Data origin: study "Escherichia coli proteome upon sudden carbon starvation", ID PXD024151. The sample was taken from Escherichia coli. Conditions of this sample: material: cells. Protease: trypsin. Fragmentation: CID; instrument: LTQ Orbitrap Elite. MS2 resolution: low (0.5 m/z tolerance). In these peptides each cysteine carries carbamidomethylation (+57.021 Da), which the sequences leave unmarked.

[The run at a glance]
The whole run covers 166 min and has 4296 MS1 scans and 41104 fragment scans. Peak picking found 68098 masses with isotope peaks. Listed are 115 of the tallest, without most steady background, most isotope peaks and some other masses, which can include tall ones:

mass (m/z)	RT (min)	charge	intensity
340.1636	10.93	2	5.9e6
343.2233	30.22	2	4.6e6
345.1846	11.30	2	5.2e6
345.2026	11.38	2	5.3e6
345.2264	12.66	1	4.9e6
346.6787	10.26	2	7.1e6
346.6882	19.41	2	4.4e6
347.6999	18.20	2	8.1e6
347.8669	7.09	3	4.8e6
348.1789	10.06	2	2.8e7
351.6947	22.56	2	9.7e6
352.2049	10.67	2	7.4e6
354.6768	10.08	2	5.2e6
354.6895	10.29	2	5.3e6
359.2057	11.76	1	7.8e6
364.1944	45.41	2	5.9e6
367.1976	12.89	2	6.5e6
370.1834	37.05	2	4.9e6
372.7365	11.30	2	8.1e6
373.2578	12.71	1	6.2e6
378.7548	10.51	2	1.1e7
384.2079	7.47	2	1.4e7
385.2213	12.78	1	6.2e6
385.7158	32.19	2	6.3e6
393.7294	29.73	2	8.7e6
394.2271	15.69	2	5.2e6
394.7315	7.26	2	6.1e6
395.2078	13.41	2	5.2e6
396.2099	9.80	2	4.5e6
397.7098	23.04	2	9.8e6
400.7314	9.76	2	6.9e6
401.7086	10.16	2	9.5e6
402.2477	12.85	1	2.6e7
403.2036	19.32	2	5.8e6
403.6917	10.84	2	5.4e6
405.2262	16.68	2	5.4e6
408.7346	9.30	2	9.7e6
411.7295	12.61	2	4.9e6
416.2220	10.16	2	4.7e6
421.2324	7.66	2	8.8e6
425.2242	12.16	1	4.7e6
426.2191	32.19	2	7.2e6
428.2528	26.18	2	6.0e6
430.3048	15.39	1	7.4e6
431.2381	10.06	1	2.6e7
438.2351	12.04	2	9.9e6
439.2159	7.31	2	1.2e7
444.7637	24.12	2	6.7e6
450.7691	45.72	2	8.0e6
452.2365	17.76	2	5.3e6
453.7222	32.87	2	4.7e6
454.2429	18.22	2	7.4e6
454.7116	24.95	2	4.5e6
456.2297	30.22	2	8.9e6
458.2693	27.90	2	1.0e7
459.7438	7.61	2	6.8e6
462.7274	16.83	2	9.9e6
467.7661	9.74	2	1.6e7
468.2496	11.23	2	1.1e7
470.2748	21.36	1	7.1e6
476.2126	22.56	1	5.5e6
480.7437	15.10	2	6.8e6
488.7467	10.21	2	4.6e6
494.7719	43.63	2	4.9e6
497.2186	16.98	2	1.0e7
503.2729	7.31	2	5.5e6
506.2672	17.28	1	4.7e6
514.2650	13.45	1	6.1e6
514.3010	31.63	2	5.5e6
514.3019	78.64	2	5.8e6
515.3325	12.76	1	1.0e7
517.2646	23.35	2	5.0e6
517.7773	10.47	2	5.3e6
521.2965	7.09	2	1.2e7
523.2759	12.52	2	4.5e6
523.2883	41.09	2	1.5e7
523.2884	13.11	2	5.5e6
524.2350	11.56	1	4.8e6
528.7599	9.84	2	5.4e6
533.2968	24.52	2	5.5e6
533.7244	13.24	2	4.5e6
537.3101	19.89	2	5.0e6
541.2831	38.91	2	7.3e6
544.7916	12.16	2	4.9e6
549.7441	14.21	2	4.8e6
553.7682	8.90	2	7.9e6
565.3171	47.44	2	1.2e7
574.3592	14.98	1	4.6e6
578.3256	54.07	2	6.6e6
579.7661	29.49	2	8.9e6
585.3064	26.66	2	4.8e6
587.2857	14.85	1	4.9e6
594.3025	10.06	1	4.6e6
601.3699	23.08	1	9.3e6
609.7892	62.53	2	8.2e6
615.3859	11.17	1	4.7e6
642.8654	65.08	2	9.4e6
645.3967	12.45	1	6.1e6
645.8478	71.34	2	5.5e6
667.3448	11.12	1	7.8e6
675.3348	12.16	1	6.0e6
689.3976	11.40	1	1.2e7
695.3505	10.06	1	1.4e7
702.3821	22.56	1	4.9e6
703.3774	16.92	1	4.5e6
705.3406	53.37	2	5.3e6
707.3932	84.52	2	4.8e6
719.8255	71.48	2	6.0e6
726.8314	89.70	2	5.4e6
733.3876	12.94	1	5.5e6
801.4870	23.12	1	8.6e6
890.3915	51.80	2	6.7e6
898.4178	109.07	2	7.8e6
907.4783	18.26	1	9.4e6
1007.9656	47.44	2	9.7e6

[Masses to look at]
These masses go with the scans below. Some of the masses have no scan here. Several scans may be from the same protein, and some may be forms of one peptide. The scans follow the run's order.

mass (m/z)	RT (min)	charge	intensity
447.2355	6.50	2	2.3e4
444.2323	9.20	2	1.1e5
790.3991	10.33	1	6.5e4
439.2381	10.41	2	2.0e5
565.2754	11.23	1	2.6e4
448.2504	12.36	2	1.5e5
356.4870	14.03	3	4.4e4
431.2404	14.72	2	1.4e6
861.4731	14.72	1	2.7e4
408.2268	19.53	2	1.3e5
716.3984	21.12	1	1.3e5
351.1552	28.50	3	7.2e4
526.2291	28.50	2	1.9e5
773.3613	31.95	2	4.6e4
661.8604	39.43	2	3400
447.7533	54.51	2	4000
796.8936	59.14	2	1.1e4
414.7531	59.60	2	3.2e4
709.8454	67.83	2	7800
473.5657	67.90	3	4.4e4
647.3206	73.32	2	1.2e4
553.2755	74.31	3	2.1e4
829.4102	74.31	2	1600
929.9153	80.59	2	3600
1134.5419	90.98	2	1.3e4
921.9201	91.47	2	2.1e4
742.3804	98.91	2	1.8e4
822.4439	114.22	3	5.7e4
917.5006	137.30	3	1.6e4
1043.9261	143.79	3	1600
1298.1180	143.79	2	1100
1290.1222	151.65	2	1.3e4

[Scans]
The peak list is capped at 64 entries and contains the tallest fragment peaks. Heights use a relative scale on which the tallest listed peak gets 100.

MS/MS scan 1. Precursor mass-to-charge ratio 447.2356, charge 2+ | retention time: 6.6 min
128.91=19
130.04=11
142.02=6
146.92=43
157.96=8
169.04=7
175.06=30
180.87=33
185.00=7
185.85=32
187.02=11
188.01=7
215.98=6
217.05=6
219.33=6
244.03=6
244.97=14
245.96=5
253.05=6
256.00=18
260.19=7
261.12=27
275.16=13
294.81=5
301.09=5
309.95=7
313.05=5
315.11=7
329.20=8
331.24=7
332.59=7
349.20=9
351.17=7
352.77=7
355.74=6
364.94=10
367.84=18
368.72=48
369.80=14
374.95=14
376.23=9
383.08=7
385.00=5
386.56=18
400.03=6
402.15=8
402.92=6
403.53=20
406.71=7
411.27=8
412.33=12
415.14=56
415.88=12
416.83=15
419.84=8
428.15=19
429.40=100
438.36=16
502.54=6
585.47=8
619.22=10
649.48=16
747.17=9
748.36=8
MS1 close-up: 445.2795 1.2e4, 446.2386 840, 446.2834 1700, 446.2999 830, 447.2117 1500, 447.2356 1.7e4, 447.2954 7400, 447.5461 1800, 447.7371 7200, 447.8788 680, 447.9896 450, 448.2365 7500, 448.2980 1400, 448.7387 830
Sequence: M(ox)PM(ox)VQKK
ID confidence: confident, 99%
Lower-ranked matches: none found
Protein: Chaperone protein DnaK (dnaK, P0A6Z0)
Peak annotations: y1 146.92, y2 275.16, y5 649.48, b2 244.97, b5 619.22, b6 747.17, p-H2O++ 438.36

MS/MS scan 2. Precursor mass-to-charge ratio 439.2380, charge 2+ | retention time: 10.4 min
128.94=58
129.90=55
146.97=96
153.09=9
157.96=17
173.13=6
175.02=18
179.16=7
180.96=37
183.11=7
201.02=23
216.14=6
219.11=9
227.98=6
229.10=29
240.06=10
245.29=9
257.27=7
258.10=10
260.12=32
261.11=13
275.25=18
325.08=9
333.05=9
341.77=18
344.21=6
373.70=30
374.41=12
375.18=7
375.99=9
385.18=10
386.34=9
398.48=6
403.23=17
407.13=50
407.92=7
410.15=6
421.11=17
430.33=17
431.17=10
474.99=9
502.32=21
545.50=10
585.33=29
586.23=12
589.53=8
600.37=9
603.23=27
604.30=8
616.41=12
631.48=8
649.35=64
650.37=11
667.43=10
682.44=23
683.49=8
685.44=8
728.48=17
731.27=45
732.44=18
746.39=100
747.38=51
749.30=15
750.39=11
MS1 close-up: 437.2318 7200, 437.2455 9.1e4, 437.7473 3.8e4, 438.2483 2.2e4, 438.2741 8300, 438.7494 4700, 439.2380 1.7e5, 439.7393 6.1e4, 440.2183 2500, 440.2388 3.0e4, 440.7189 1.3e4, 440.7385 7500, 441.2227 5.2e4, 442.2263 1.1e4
Relative to scan 1, this peptide measures about 16.00 Da lighter. Recurring here: scan 1's y1, y2 and y5. Shifted by that mass: that scan's b2 to 229.10, b5 to 603.23, b6 to 731.27.
Sequence: MPM(ox)VQKK
ID confidence: confident, 99%
Lower-ranked matches: none found
Protein: Chaperone protein DnaK (dnaK, P0A6Z0)
Peak annotations: y1 146.97, y2 275.25, y3 403.23, y4 502.32, y5 649.35, y6 746.39, y6++ 373.70, b2 229.10, b3 375.99, b5 603.23, b6 731.27, y2-H2O 257.27, a2 201.02, p-H2O++ 430.33, b5 isotope 604.30, y5 isotope 650.37, b6 isotope 732.44, y6 isotope 747.38

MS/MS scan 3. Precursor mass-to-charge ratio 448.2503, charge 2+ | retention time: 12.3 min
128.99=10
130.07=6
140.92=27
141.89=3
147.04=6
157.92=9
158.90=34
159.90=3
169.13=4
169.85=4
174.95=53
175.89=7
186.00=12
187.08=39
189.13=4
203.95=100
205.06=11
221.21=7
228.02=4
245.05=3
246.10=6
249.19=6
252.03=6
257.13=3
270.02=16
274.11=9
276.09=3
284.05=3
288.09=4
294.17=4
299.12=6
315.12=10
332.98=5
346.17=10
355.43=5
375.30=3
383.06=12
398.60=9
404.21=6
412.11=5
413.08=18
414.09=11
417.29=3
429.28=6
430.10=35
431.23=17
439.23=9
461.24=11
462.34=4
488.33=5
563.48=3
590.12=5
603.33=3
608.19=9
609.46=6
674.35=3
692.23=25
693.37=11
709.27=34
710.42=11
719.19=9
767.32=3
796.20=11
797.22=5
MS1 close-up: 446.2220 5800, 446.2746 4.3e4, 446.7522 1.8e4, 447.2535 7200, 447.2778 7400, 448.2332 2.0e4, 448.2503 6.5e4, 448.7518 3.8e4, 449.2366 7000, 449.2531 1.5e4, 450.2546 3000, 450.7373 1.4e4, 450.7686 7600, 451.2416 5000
Sequence: VSTFKEGK
ID confidence: confident, 99%
Lower-ranked matches: none found
Protein: Pyruvate kinase II (pykA, P21599)
Peak annotations: y1 147.04, y2 203.95, y3 332.98, y4 461.24, y5 608.19, y6 709.27, y7 796.20, y7++ 398.60, b2 187.08, b3 288.09, b6 692.23, y1-H2O 128.99, y2-H2O 186.00, y3-H2O 315.12, y5-H2O 590.12, b2-H2O 169.13, b3-H2O 270.02, b6-H2O 674.35, a2 158.90, p-H2O++ 439.23, y4 isotope 462.34, b6 isotope 693.37, y6 isotope 710.42, y7 isotope 797.22

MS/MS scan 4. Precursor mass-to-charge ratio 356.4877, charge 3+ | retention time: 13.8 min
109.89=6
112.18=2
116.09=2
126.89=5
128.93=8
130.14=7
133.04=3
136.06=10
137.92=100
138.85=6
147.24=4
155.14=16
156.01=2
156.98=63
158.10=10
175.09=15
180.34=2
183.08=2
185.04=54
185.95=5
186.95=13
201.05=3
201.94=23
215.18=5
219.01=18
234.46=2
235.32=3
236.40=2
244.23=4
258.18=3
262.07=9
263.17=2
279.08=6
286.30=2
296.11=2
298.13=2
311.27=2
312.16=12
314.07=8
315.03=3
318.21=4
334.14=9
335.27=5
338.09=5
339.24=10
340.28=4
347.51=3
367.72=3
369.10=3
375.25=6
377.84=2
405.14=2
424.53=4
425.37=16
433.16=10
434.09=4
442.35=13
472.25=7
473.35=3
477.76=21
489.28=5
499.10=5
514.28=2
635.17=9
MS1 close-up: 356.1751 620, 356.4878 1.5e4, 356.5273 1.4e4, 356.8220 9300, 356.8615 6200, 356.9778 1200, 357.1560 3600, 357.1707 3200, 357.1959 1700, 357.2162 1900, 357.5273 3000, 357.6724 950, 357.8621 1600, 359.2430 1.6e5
Sequence: AM(ox)DVYCHR
ID confidence: confident, 99%
Lower-ranked matches: none found
Protein: Acetate kinase (ackA, P0A6A5)
Peak annotations: y1 175.09, y2 312.16, y3 472.25, y4 635.17, y4++ 318.21, y5++ 367.72, y6++ 425.37, b2 219.01, b3 334.14, b4 433.16, b2-H2O 201.05, y2++ or y1-H2O 156.98, immonium Y 136.06, b4 isotope 434.09, y3 isotope 473.35

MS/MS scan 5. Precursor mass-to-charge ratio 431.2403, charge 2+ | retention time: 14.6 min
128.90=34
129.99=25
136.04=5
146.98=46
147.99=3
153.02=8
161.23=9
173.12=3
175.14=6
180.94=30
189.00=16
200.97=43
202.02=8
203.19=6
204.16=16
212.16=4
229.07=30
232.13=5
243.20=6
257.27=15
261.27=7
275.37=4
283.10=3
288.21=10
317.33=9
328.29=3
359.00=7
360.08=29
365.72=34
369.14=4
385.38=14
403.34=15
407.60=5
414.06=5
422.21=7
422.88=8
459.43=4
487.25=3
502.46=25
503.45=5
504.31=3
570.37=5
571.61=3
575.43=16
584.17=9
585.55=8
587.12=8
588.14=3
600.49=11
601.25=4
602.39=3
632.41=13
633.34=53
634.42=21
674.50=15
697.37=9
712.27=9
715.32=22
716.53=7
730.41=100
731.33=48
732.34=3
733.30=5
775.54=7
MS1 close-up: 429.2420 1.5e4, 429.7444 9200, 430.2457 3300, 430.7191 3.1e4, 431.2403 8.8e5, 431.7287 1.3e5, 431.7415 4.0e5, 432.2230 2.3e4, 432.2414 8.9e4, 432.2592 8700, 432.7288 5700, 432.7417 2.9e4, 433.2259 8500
Compared with scan 2, the neutral mass is about 16.00 Da lighter. Shared peaks include scan 2's b2, y1 and y3. Shifted by that mass: that scan's b3 to 360.08, b5 to 587.12, b6 to 715.32, y5 to 633.34, y6 to 730.41.
Sequence: MPMVQKK
ID confidence: confident, 99%
Lower-ranked matches: none found
Protein: Chaperone protein DnaK (dnaK, P0A6Z0)
Peak annotations: y1 146.98, y3 403.34, y5 633.34, y5++ 317.33, y6 730.41, y6++ 365.72, b2 229.07, b3 360.08, b5 587.12, b6 715.32, b6-H2O 697.37, a2 200.97, p-H2O++ 422.21, b5 isotope 588.14, y5 isotope 634.42, y6 isotope 731.33

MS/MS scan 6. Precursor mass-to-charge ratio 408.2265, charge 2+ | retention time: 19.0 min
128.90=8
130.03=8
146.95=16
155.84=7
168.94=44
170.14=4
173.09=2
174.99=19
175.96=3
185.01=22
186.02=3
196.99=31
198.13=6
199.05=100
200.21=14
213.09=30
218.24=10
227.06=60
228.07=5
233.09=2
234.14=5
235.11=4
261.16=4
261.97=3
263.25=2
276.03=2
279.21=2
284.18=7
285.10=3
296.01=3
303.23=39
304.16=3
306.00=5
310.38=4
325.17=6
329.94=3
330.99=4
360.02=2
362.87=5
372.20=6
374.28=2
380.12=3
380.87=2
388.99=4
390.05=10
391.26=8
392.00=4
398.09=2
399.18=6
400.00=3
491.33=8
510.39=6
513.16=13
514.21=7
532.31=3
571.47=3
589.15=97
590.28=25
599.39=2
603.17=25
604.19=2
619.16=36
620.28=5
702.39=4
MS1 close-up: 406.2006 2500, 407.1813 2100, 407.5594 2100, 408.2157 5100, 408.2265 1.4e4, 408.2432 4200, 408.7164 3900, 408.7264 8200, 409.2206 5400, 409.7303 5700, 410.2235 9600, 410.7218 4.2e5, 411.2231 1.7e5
Sequence: LLGNDQR
ID confidence: confident, 99%
Lower-ranked matches: none found
Protein: tRNA U34 carboxymethyltransferase (cmoB, Q8XCH5)
Peak annotations: y1 174.99, y2 303.23, y5 589.15, b2 227.06, b3 284.18, b4 398.09, b5 513.16, b4-H2O 380.12, a2 199.05, y5 isotope 590.28

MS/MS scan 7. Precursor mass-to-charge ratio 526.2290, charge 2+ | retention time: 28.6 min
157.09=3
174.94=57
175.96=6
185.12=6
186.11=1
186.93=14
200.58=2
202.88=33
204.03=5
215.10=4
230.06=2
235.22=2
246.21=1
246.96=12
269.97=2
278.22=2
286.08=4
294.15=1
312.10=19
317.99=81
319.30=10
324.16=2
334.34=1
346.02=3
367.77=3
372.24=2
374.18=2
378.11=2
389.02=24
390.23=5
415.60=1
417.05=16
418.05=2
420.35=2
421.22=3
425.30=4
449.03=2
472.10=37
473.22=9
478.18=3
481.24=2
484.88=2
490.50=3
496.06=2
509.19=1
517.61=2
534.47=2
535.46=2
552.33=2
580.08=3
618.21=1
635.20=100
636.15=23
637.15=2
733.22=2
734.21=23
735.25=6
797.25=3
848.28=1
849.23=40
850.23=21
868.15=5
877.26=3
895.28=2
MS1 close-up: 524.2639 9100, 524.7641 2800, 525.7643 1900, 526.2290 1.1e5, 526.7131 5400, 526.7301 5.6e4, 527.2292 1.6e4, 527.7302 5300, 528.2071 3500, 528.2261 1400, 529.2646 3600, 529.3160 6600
Compared with scan 4, this peptide measures about 16.00 Da lighter. Shared peaks include that scan's y2, y3, y4, y5++ and y6++. Moved by the same mass: scan 4's b2 to 202.88, b3 to 317.99, b4 to 417.05.
Sequence: AMDVYCHR
ID confidence: confident, 99%
Lower-ranked matches: none found
Protein: Acetate kinase (ackA, P0A6A5)
Peak annotations: y2 312.10, y3 472.10, y4 635.20, y5 734.21, y5++ 367.77, y6 849.23, y6++ 425.30, y7++ 490.50, b2 202.88, b3 317.99, b4 417.05, b5 580.08, b7 877.26, y1-H2O 157.09, a4 389.02, a2 or y1 174.94, b4 isotope 418.05, y3 isotope 473.22, y4 isotope 636.15, y5 isotope 735.25, y6 isotope 850.23

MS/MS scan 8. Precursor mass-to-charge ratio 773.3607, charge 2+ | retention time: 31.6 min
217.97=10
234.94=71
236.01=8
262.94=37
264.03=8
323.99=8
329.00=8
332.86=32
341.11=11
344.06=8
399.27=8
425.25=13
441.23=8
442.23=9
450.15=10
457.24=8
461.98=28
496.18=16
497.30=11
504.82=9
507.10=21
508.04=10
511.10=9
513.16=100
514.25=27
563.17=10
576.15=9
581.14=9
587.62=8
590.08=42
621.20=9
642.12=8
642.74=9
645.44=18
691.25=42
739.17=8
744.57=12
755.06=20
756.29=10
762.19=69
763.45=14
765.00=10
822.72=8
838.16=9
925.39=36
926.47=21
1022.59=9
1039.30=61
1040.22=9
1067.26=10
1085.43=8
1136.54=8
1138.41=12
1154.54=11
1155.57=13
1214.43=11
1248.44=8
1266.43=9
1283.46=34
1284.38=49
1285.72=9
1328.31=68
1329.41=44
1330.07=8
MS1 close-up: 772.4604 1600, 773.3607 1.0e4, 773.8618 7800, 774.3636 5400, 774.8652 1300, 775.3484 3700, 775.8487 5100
Sequence: YVEDNYATKEDAK
ID confidence: confident, 99%
Lower-ranked matches: none found
Protein: Acetate kinase (ackA, P0A6A5)
Peak annotations: y2 217.97, y3 332.86, y4 461.98, y5 590.08, y6 691.25, y7 762.19, y8 925.39, y9 1039.30, y10 1154.54, y11 1283.46, y11++ 642.12, b2 262.94, b4 507.10, b5 621.20, b11 1328.31, y10-H2O 1136.54, y11-NH3 1266.43, b7-NH3 838.16, b9-NH3 1067.26, a2 234.94, p-NH3++ 765.00, y8 isotope 926.47, y9 isotope 1040.22, b11 isotope 1329.41

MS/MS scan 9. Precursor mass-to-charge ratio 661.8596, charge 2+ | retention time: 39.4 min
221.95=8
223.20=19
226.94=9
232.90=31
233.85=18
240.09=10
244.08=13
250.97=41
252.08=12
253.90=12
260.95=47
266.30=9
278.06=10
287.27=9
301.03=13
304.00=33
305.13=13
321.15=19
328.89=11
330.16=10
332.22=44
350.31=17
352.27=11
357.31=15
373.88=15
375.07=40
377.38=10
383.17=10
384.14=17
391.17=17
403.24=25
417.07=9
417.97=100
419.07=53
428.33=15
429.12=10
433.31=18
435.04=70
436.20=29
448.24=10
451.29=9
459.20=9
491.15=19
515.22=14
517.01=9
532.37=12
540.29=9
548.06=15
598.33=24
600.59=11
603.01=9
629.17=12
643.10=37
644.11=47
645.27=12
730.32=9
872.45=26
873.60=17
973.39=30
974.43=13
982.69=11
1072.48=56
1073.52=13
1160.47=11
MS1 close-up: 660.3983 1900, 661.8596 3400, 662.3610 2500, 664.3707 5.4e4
Sequence: HLVTPGIQDSQK
ID confidence: probable, 90%
Lower-ranked matches: none found
Protein: Multidrug resistance protein MdtA (mdtA, Q8X7J5)
Peak annotations: y8 872.45, y9 973.39, y10 1072.48, b2 250.97, b3 350.31, b4 451.29, b5 548.06, y4-H2O 459.20, b3-H2O 332.22, b4-H2O 433.31, a2 223.20, y8 isotope 873.60, y9 isotope 974.43, y10 isotope 1073.52

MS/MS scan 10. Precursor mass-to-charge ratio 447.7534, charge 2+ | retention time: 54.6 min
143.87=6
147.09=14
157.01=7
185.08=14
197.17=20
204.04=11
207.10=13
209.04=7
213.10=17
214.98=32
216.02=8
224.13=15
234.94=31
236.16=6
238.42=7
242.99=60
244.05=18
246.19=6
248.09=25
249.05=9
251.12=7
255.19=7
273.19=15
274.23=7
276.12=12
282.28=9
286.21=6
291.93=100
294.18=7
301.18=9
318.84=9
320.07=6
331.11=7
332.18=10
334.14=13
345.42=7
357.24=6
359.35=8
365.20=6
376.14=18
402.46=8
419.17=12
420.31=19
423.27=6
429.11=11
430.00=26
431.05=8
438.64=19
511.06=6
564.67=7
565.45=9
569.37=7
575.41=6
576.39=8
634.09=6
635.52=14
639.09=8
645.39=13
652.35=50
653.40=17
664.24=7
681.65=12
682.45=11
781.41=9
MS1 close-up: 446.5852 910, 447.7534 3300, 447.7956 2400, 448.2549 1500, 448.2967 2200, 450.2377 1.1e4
Sequence: LESTFAVK
ID confidence: confident, 99%
Lower-ranked matches: none found
Protein: Nuclease SbcCD subunit C (sbcC, P13458)
Peak annotations: y1 147.09, y2 246.19, y5 565.45, y6 652.35, y7 781.41, b2 242.99, a2 214.98, p-H2O++ 438.64, y6 isotope 653.40

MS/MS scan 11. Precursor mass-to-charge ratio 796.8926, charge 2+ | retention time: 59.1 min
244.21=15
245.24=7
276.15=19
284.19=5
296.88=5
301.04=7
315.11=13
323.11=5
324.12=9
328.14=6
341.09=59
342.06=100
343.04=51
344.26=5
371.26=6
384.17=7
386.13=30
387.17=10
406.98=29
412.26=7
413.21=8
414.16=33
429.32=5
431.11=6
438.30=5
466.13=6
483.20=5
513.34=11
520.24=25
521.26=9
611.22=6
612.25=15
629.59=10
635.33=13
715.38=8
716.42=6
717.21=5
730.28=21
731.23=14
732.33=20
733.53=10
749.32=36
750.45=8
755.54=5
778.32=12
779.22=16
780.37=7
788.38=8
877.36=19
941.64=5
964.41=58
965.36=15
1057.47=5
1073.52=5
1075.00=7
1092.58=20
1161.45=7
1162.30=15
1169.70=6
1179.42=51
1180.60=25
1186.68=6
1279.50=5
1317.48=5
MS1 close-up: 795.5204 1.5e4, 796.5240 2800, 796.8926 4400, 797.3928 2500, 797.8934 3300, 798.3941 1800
Sequence: LSNVSQSQNDLMTR
ID confidence: confident, 99%
Lower-ranked matches: none found
Protein: Nuclease SbcCD subunit C (sbcC, P13458)
Peak annotations: y2 276.15, y4 520.24, y5 635.33, y6 749.32, y7 877.36, y8 964.41, y9 1092.58, y10 1179.42, b3 315.11, b4 414.16, b10 1073.52, b12 1317.48, y6-NH3 732.33, y10-H2O 1161.45, b5-H2O 483.20, b6-H2O 611.22, b6-NH3 612.25, a4 386.13, y4 isotope 521.26, y6 isotope 750.45, y8 isotope 965.36, y10 isotope 1180.60

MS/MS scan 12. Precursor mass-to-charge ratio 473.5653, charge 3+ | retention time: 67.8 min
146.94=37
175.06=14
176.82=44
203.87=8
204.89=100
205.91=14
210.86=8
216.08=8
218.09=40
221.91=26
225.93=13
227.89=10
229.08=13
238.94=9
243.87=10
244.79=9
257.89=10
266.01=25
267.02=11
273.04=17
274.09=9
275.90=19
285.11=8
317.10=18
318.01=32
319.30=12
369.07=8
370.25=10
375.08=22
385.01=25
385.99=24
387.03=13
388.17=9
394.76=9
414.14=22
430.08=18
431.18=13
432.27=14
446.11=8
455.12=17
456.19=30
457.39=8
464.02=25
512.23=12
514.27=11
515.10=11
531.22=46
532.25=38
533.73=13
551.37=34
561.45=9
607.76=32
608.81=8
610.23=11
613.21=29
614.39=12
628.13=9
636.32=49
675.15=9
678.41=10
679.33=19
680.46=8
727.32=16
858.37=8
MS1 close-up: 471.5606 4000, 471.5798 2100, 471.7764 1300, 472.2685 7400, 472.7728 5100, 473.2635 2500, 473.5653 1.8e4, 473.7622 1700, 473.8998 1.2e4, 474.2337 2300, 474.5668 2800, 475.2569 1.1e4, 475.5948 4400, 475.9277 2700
Sequence: FGINENMTHVEK
ID confidence: confident, 99%
Lower-ranked matches: none found
Protein: Universal stress protein E (uspE, P0AAC2)
Peak annotations: y1 146.94, y2 275.90, y3 375.08, y4 512.23, y5 613.21, y7 858.37, y7++ 430.08, y9++ 551.37, y10++ 607.76, y11++ 636.32, b2 204.89, b3 318.01, b6 675.15, a2 176.82, y5 isotope 614.39

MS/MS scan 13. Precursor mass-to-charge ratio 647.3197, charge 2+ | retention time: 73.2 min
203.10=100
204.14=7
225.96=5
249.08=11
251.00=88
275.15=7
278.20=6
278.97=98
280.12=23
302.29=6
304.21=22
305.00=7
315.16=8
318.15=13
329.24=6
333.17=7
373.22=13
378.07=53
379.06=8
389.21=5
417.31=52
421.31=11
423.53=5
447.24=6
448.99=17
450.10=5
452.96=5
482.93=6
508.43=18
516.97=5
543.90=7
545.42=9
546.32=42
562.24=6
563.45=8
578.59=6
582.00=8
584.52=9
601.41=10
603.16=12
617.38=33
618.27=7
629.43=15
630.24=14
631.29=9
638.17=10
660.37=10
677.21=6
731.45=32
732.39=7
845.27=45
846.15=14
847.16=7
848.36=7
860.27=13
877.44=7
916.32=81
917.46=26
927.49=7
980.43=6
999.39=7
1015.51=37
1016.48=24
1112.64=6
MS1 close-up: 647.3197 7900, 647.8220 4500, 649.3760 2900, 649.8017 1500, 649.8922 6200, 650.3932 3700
Sequence: FMVANNAELER
ID confidence: confident, 99%
Lower-ranked matches: none found
Protein: Lipoprotein NlpE (nlpE, P40710)
Peak annotations: y2 304.21, y3 417.31, y4 546.32, y5 617.38, y6 731.45, y7 845.27, y8 916.32, y9 1015.51, y9++ 508.43, b2 278.97, b3 378.07, b4 448.99, b5 563.45, b6 677.21, b8 877.44, b5-H2O 545.42, b6-NH3 660.37, b8-NH3 860.27, a2 251.00, a4 421.31, p-H2O++ 638.17, b3 isotope 379.06, b4 isotope 450.10, y5 isotope 618.27, y6 isotope 732.39, y7 isotope 846.15, y8 isotope 917.46, y9 isotope 1016.48

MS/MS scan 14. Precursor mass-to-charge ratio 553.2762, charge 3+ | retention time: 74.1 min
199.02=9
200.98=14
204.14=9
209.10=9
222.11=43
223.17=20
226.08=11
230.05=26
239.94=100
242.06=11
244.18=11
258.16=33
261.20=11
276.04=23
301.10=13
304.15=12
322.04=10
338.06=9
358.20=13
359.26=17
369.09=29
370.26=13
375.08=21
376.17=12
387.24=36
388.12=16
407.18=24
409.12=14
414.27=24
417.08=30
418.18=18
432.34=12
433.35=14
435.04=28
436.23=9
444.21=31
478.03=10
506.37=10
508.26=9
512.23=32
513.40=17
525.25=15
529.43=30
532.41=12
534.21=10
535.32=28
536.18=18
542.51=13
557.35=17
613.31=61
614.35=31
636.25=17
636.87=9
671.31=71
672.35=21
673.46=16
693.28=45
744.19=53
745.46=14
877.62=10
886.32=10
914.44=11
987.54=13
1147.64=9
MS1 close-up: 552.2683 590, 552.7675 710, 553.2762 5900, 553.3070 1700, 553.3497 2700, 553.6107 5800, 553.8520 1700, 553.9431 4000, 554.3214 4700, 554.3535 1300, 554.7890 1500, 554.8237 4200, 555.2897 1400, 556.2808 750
Compared with scan 12, this peptide measures about 239.13 Da heavier. The peaks in common include that scan's y2, y3, y4, y5 and y11++. Shifted by that mass: that scan's b2 to 444.21 (b4 here), b3 to 557.35 (b5 here), b6 to 914.44 (b8 here).
Sequence: (pyro)-QKFGINENMTHVEK
ID confidence: confident, 99%
Lower-ranked matches: none found
Protein: Universal stress protein E (uspE, P0AAC2)
Peak annotations: y2 276.04, y3 375.08, y4 512.23, y5 613.31, y6 744.19, y8 987.54, y11++ 636.25, b2 239.94, b3 387.24, b4 444.21, b5 557.35, b6 671.31, b8 914.44, y3-NH3 358.20, b2-H2O 222.11, b3-H2O 369.09, a3 359.26, y5 isotope 614.35, b6 isotope 672.35

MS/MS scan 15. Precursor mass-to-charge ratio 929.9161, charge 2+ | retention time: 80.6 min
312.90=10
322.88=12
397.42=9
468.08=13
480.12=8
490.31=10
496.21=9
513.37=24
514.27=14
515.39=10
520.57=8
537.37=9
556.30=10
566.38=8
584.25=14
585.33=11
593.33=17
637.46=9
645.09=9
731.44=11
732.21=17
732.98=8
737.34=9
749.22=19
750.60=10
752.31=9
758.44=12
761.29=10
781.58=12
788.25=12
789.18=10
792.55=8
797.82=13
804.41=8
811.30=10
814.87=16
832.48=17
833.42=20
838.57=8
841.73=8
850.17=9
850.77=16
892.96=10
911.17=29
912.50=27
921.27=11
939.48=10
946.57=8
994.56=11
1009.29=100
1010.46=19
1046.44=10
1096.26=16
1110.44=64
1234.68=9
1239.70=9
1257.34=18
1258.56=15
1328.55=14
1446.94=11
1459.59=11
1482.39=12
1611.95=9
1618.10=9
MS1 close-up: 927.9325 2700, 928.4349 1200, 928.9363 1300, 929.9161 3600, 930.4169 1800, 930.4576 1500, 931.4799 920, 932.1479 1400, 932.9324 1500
Sequence: QLASMAFTPCGSQDM(ox)AK
ID confidence: confident, 99%
Lower-ranked matches: none found
Protein: Recombination-associated protein RdgC (rdgC, Q8XEA1)
Peak annotations: y4 480.12, y7 752.31, y8 912.50, y9 1009.29, y10 1110.44, y11 1257.34, y12 1328.55, y13 1459.59, b7 749.22, b5-H2O 513.37, b6-H2O 584.25, b7-H2O 731.44, b7-NH3 732.21, b8-H2O 832.48, b8-NH3 833.42, y9 isotope 1010.46

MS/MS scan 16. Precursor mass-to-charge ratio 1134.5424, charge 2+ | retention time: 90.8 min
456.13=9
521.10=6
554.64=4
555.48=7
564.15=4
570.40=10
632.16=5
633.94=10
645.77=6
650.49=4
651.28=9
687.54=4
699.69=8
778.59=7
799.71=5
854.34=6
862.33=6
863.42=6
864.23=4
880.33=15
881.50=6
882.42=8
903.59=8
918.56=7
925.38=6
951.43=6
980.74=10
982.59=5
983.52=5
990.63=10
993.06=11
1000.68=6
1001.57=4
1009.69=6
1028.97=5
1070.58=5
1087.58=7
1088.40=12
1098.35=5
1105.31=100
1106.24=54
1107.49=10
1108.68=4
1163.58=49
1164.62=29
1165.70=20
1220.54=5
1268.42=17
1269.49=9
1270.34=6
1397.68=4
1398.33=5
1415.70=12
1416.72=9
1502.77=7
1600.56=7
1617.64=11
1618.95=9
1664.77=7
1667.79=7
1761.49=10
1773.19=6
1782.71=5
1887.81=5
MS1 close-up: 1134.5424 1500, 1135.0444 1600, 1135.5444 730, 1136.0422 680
Sequence: VLAPDTAGKFYPNQDCSSLGQ
ID confidence: confident, 98%
Lower-ranked matches: none found
Protein: Lipoprotein NlpE (nlpE, P40710)
Peak annotations: y6 651.28, y10 1105.31, y11 1268.42, y12 1415.70, y14 1600.56, y17 1887.81, y18++ 993.06, b10 1000.68, b11 1163.58, b14 1502.77, b15 1617.64, y10-H2O 1087.58, y10-NH3 1088.40, y12-H2O 1397.68, b7-H2O 650.49, b10-H2O 982.59, b10 isotope 1001.57, y10 isotope 1106.24, b11 isotope 1164.62, y11 isotope 1269.49, y12 isotope 1416.72

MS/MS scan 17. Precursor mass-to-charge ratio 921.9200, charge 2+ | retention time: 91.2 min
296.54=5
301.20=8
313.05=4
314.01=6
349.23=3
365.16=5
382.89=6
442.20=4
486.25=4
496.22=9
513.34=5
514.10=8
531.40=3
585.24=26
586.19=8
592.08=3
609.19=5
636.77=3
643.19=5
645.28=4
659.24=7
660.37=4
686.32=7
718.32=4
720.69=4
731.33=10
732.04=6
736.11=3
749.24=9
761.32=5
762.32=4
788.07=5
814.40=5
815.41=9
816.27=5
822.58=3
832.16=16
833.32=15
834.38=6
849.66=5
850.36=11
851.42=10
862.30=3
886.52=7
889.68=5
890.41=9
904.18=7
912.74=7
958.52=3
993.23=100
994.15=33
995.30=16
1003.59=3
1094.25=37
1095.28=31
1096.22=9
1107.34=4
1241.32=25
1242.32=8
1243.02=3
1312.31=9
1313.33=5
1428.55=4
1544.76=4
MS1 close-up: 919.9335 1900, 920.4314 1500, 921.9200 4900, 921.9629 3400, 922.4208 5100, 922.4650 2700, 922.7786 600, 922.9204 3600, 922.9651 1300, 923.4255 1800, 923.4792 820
Against scan 15, this peptide measures about 15.99 Da lighter. The peaks in common include that scan's b7. Shifted by that mass: scan 15's y7 to 736.11, y9 to 993.23, y10 to 1094.25, y11 to 1241.32, y12 to 1312.31.
Sequence: QLASMAFTPCGSQDMAK
ID confidence: confident, 99%
Lower-ranked matches: none found
Protein: Recombination-associated protein RdgC (rdgC, Q8XEA1)
Peak annotations: y5 592.08, y7 736.11, y9 993.23, y10 1094.25, y11 1241.32, y12 1312.31, b3 313.05, b7 749.24, b8 850.36, b10 1107.34, b4-NH3 382.89, b5-NH3 514.10, b6-NH3 585.24, b7-H2O 731.33, b7-NH3 732.04, b8-H2O 832.16, p-H2O++ 912.74, b6-NH3 isotope 586.19, y9 isotope 994.15, y10 isotope 1095.28, y11 isotope 1242.32, y12 isotope 1313.33

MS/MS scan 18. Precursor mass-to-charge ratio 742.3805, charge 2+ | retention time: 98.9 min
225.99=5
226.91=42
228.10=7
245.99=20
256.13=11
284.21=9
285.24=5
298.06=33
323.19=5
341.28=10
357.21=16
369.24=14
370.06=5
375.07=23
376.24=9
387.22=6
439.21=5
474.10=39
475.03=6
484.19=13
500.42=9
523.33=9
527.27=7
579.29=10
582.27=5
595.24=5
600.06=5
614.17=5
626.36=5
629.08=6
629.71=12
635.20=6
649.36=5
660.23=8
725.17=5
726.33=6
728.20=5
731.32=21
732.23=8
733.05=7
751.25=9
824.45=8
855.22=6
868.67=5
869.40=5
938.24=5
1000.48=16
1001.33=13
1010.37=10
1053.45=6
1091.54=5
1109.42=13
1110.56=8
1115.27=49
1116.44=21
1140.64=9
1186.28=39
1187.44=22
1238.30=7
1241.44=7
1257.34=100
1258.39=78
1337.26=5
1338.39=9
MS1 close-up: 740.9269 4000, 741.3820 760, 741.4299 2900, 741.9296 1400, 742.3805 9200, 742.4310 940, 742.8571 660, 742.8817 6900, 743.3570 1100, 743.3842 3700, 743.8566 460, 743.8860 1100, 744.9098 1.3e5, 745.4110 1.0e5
Sequence: IIAADN(-nh3)GDAWVEVK
ID confidence: likely, 65%
Lower-ranked matches: something unlisted, unlikely, 35%
Protein: Chaperone protein DnaK (dnaK, P0A6Z0), if the peptide is right
Peak annotations: y2 245.99, y3 375.07, y4 474.10, y5 660.23, y6 731.32, y9 1000.48, y10 1115.27, y11 1186.28, y12 1257.34, y12++ 629.08, b2 226.91, b3 298.06, b4 369.24, b5 484.19, b10 1010.37, b11 1109.42, b12 1238.30, y3-H2O 357.21, b11-H2O 1091.54, a4 341.28, a8 725.17, y4 isotope 475.03, y6 isotope 732.23, b11 isotope 1110.56, y10 isotope 1116.44, y11 isotope 1187.44, y12 isotope 1258.39

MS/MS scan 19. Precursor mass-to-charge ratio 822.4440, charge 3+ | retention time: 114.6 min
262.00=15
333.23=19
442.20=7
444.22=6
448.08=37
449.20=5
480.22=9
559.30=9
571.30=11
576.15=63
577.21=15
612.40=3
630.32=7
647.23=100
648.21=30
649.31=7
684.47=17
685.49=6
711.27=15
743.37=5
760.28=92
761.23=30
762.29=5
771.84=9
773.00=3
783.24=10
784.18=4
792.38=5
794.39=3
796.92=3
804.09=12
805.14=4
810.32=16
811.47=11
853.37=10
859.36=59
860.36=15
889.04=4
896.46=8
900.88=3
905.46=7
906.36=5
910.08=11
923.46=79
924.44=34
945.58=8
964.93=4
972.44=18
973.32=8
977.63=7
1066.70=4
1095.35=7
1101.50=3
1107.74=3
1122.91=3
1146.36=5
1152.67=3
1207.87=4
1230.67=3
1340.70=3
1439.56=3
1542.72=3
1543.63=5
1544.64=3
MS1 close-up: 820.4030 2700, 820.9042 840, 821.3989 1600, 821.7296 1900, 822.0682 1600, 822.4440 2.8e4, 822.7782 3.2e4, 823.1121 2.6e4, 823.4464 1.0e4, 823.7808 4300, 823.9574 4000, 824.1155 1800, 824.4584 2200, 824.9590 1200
Sequence: EGTRPAVVIPTNEELVIAQDASR
ID confidence: confident, 99%
Lower-ranked matches: none found
Protein: Acetate kinase (ackA, P0A6A5)
Peak annotations: y2 262.00, y3 333.23, y4 448.08, y5 576.15, y6 647.23, y7 760.28, y8 859.36, y9 972.44, y10 1101.50, y11 1230.67, y14 1542.72, y14++ 771.84, b4 444.22, b7 711.27, b8 810.32, b9 923.46, b15++ 804.09, b16++ 853.37, b17++ 910.08, b18++ 945.58, b8-H2O 792.38, b9-H2O 905.46, b17-H2O++ 900.88, y4 isotope 449.20, y5 isotope 577.21, y6 isotope 648.21, y7 isotope 761.23, b8 isotope 811.47, y8 isotope 860.36, b9 isotope 924.44, y9 isotope 973.32

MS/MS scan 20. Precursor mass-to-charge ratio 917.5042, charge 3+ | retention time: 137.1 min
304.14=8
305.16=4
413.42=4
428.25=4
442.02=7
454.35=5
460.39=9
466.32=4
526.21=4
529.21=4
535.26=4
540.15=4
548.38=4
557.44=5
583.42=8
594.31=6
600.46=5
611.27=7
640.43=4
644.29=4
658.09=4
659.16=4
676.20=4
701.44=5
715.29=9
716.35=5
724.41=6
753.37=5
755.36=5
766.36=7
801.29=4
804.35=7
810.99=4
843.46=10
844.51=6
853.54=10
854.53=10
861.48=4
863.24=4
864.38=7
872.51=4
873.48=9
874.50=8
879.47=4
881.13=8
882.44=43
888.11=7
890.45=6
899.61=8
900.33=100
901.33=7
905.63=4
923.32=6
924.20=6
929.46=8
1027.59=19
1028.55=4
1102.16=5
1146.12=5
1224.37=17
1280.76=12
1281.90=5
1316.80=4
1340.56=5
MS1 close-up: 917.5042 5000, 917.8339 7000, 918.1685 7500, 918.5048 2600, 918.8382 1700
Sequence: EGTRPAVVIPTNEELVIAQDASRLTA
ID confidence: probable, 90%
Lower-ranked matches: none found
Protein: Acetate kinase (ackA, P0A6A5)
Peak annotations: y3 304.14, y4 460.39, y8 861.48, b16++ 853.54, b23++ 1224.37, b24++ 1280.76, b24+++ 854.53, y7-H2O 715.29, y8-H2O 843.46, y10-H2O 1027.59, b6-H2O 594.31, y8-H2O isotope 844.51

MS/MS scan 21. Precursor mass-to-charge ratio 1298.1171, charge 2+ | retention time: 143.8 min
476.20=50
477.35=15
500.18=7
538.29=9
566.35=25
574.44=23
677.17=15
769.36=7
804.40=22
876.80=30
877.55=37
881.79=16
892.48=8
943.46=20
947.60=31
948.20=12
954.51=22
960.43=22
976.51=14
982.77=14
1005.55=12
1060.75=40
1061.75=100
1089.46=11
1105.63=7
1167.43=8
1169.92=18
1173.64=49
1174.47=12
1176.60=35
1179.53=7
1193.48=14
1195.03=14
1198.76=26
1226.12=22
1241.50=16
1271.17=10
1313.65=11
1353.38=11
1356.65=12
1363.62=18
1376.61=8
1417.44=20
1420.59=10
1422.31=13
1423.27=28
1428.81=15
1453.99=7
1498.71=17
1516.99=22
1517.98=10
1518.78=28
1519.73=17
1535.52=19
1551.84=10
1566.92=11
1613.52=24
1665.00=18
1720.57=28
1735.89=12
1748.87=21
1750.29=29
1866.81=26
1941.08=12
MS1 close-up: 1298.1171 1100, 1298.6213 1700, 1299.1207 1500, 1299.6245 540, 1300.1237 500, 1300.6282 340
Sequence: AEAVCSQDAM(ox)DDIILASDVVMVAR
ID confidence: probable, 90%
Lower-ranked matches: none found
Protein: Pyruvate kinase II (pykA, P21599)
Peak annotations: y4 476.20, y8 876.80, y9 947.60, y10 1060.75, y11 1173.64, y14 1516.99, b10-H2O 1061.75, b11-H2O 1176.60, b14-NH3 1518.78, y4 isotope 477.35, y11 isotope 1174.47, y14 isotope 1517.98, b14-NH3 isotope 1519.73

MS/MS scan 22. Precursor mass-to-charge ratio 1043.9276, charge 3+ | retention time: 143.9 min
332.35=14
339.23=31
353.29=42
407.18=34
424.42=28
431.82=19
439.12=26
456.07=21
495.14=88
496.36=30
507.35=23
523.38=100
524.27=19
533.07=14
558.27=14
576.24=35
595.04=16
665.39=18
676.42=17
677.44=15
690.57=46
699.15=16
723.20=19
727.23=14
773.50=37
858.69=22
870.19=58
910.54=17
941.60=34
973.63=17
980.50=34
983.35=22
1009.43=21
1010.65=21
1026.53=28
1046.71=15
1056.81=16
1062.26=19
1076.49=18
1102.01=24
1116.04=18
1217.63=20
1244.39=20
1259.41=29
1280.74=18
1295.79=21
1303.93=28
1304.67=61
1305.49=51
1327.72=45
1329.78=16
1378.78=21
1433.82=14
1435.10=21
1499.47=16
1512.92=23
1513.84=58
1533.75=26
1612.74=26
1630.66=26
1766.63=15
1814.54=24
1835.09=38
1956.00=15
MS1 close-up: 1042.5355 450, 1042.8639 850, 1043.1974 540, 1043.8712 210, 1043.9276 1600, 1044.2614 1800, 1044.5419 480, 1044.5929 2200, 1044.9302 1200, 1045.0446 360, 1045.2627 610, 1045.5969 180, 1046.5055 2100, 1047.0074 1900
Sequence: (pyro)-QKVALPPDAVLTVTLSDASLADAPSKVLAQK
ID confidence: probable, 90%
Lower-ranked matches: none found
Protein: Uncharacterized lipoprotein YbaY (ybaY, P77717)
Peak annotations: y7 773.50, y9 941.60, y13 1327.72, y15 1513.84, y26++ 1304.67, y26+++ 870.19, b3 339.23, b5 523.38, b15-NH3 1512.92, y5 or b11++ 558.27, b5 isotope 524.27

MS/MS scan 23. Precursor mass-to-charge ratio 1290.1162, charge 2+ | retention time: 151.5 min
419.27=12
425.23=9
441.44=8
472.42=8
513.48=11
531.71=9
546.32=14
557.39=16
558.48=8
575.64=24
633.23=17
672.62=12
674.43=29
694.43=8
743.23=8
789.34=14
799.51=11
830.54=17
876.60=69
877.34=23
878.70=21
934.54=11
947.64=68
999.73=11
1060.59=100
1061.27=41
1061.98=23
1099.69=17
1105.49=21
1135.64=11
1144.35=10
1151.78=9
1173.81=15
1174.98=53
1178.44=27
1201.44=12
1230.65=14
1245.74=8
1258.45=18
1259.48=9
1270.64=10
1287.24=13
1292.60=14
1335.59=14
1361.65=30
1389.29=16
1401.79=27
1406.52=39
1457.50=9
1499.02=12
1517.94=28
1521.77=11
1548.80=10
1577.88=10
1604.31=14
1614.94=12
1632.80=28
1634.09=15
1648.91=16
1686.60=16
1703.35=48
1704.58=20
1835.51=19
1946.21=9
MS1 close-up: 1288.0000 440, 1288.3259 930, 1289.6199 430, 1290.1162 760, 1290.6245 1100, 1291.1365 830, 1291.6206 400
Against scan 21, this peptide measures about 16.00 Da lighter. Shared peaks include that scan's y8, y9, y10 and y11.
Sequence: AEAVCSQDAMDDIILASDVVMVAR
ID confidence: probable, 90%
Lower-ranked matches: none found
Protein: Pyruvate kinase II (pykA, P21599)
Peak annotations: y6 674.43, y7 789.34, y8 876.60, y9 947.64, y10 1060.59, y11 1173.81, y13 1401.79, b11 1178.44, b13 1406.52, b15 1632.80, y5-H2O 557.39, y23-H2O++ 1245.74, b16-NH3 1686.60

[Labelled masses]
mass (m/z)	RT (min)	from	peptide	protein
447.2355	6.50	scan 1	M(ox)PM(ox)VQKK	dnaK
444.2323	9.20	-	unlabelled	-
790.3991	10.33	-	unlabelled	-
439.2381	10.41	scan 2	MPM(ox)VQKK	dnaK
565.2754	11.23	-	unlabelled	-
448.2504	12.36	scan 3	VSTFKEGK	pykA
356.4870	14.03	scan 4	AM(ox)DVYCHR	ackA
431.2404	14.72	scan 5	MPMVQKK	dnaK
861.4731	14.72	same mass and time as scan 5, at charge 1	MPMVQKK	dnaK
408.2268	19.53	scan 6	LLGNDQR	cmoB
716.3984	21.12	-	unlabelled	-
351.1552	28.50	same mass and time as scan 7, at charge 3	AMDVYCHR	ackA
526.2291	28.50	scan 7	AMDVYCHR	ackA
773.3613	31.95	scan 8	YVEDNYATKEDAK	ackA
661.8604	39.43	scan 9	HLVTPGIQDSQK	mdtA
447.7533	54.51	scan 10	LESTFAVK	sbcC
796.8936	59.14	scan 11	LSNVSQSQNDLMTR	sbcC
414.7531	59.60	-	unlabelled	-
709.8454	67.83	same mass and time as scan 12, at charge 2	FGINENMTHVEK	uspE
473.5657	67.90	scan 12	FGINENMTHVEK	uspE
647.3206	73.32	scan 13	FMVANNAELER	nlpE
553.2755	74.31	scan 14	(pyro)-QKFGINENMTHVEK	uspE
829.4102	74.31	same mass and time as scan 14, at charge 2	(pyro)-QKFGINENMTHVEK	uspE
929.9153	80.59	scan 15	QLASMAFTPCGSQDM(ox)AK	rdgC
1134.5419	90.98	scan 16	VLAPDTAGKFYPNQDCSSLGQ	nlpE
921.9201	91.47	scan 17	QLASMAFTPCGSQDMAK	rdgC
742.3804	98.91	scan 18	IIAADN(-nh3)GDAWVEVK (uncertain)	dnaK, if the peptide is right
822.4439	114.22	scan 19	EGTRPAVVIPTNEELVIAQDASR	ackA
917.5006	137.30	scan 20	EGTRPAVVIPTNEELVIAQDASRLTA	ackA
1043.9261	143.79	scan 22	(pyro)-QKVALPPDAVLTVTLSDASLADAPSKVLAQK	ybaY
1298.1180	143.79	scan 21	AEAVCSQDAM(ox)DDIILASDVVMVAR	pykA
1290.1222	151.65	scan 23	AEAVCSQDAMDDIILASDVVMVAR	pykA

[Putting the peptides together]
- Scans 3, 21 and 23: 2 peptides of Pyruvate kinase II (pykA, P21599). These scans cover residues 78-85 and 227-250 of its 480 residues.
- Scans 4, 7, 8, 19 and 20: 4 peptides of Acetate kinase (ackA, P0A6A5). These scans cover residues 288-300, 302-309 and 375-400 of its 400 residues.
- Scans 10 and 11: 2 peptides of Nuclease SbcCD subunit C (sbcC, P13458). These scans cover residues 61-74 and 1041-1048 of its 1048 residues.
- Scans 12 and 14: 2 peptides of Universal stress protein E (uspE, P0AAC2). These scans cover residues 234-247 of its 316 residues.
- Scans 13 and 16: 2 peptides of Lipoprotein NlpE (nlpE, P40710). These scans cover residues 171-181 and 216-236 of its 236 residues.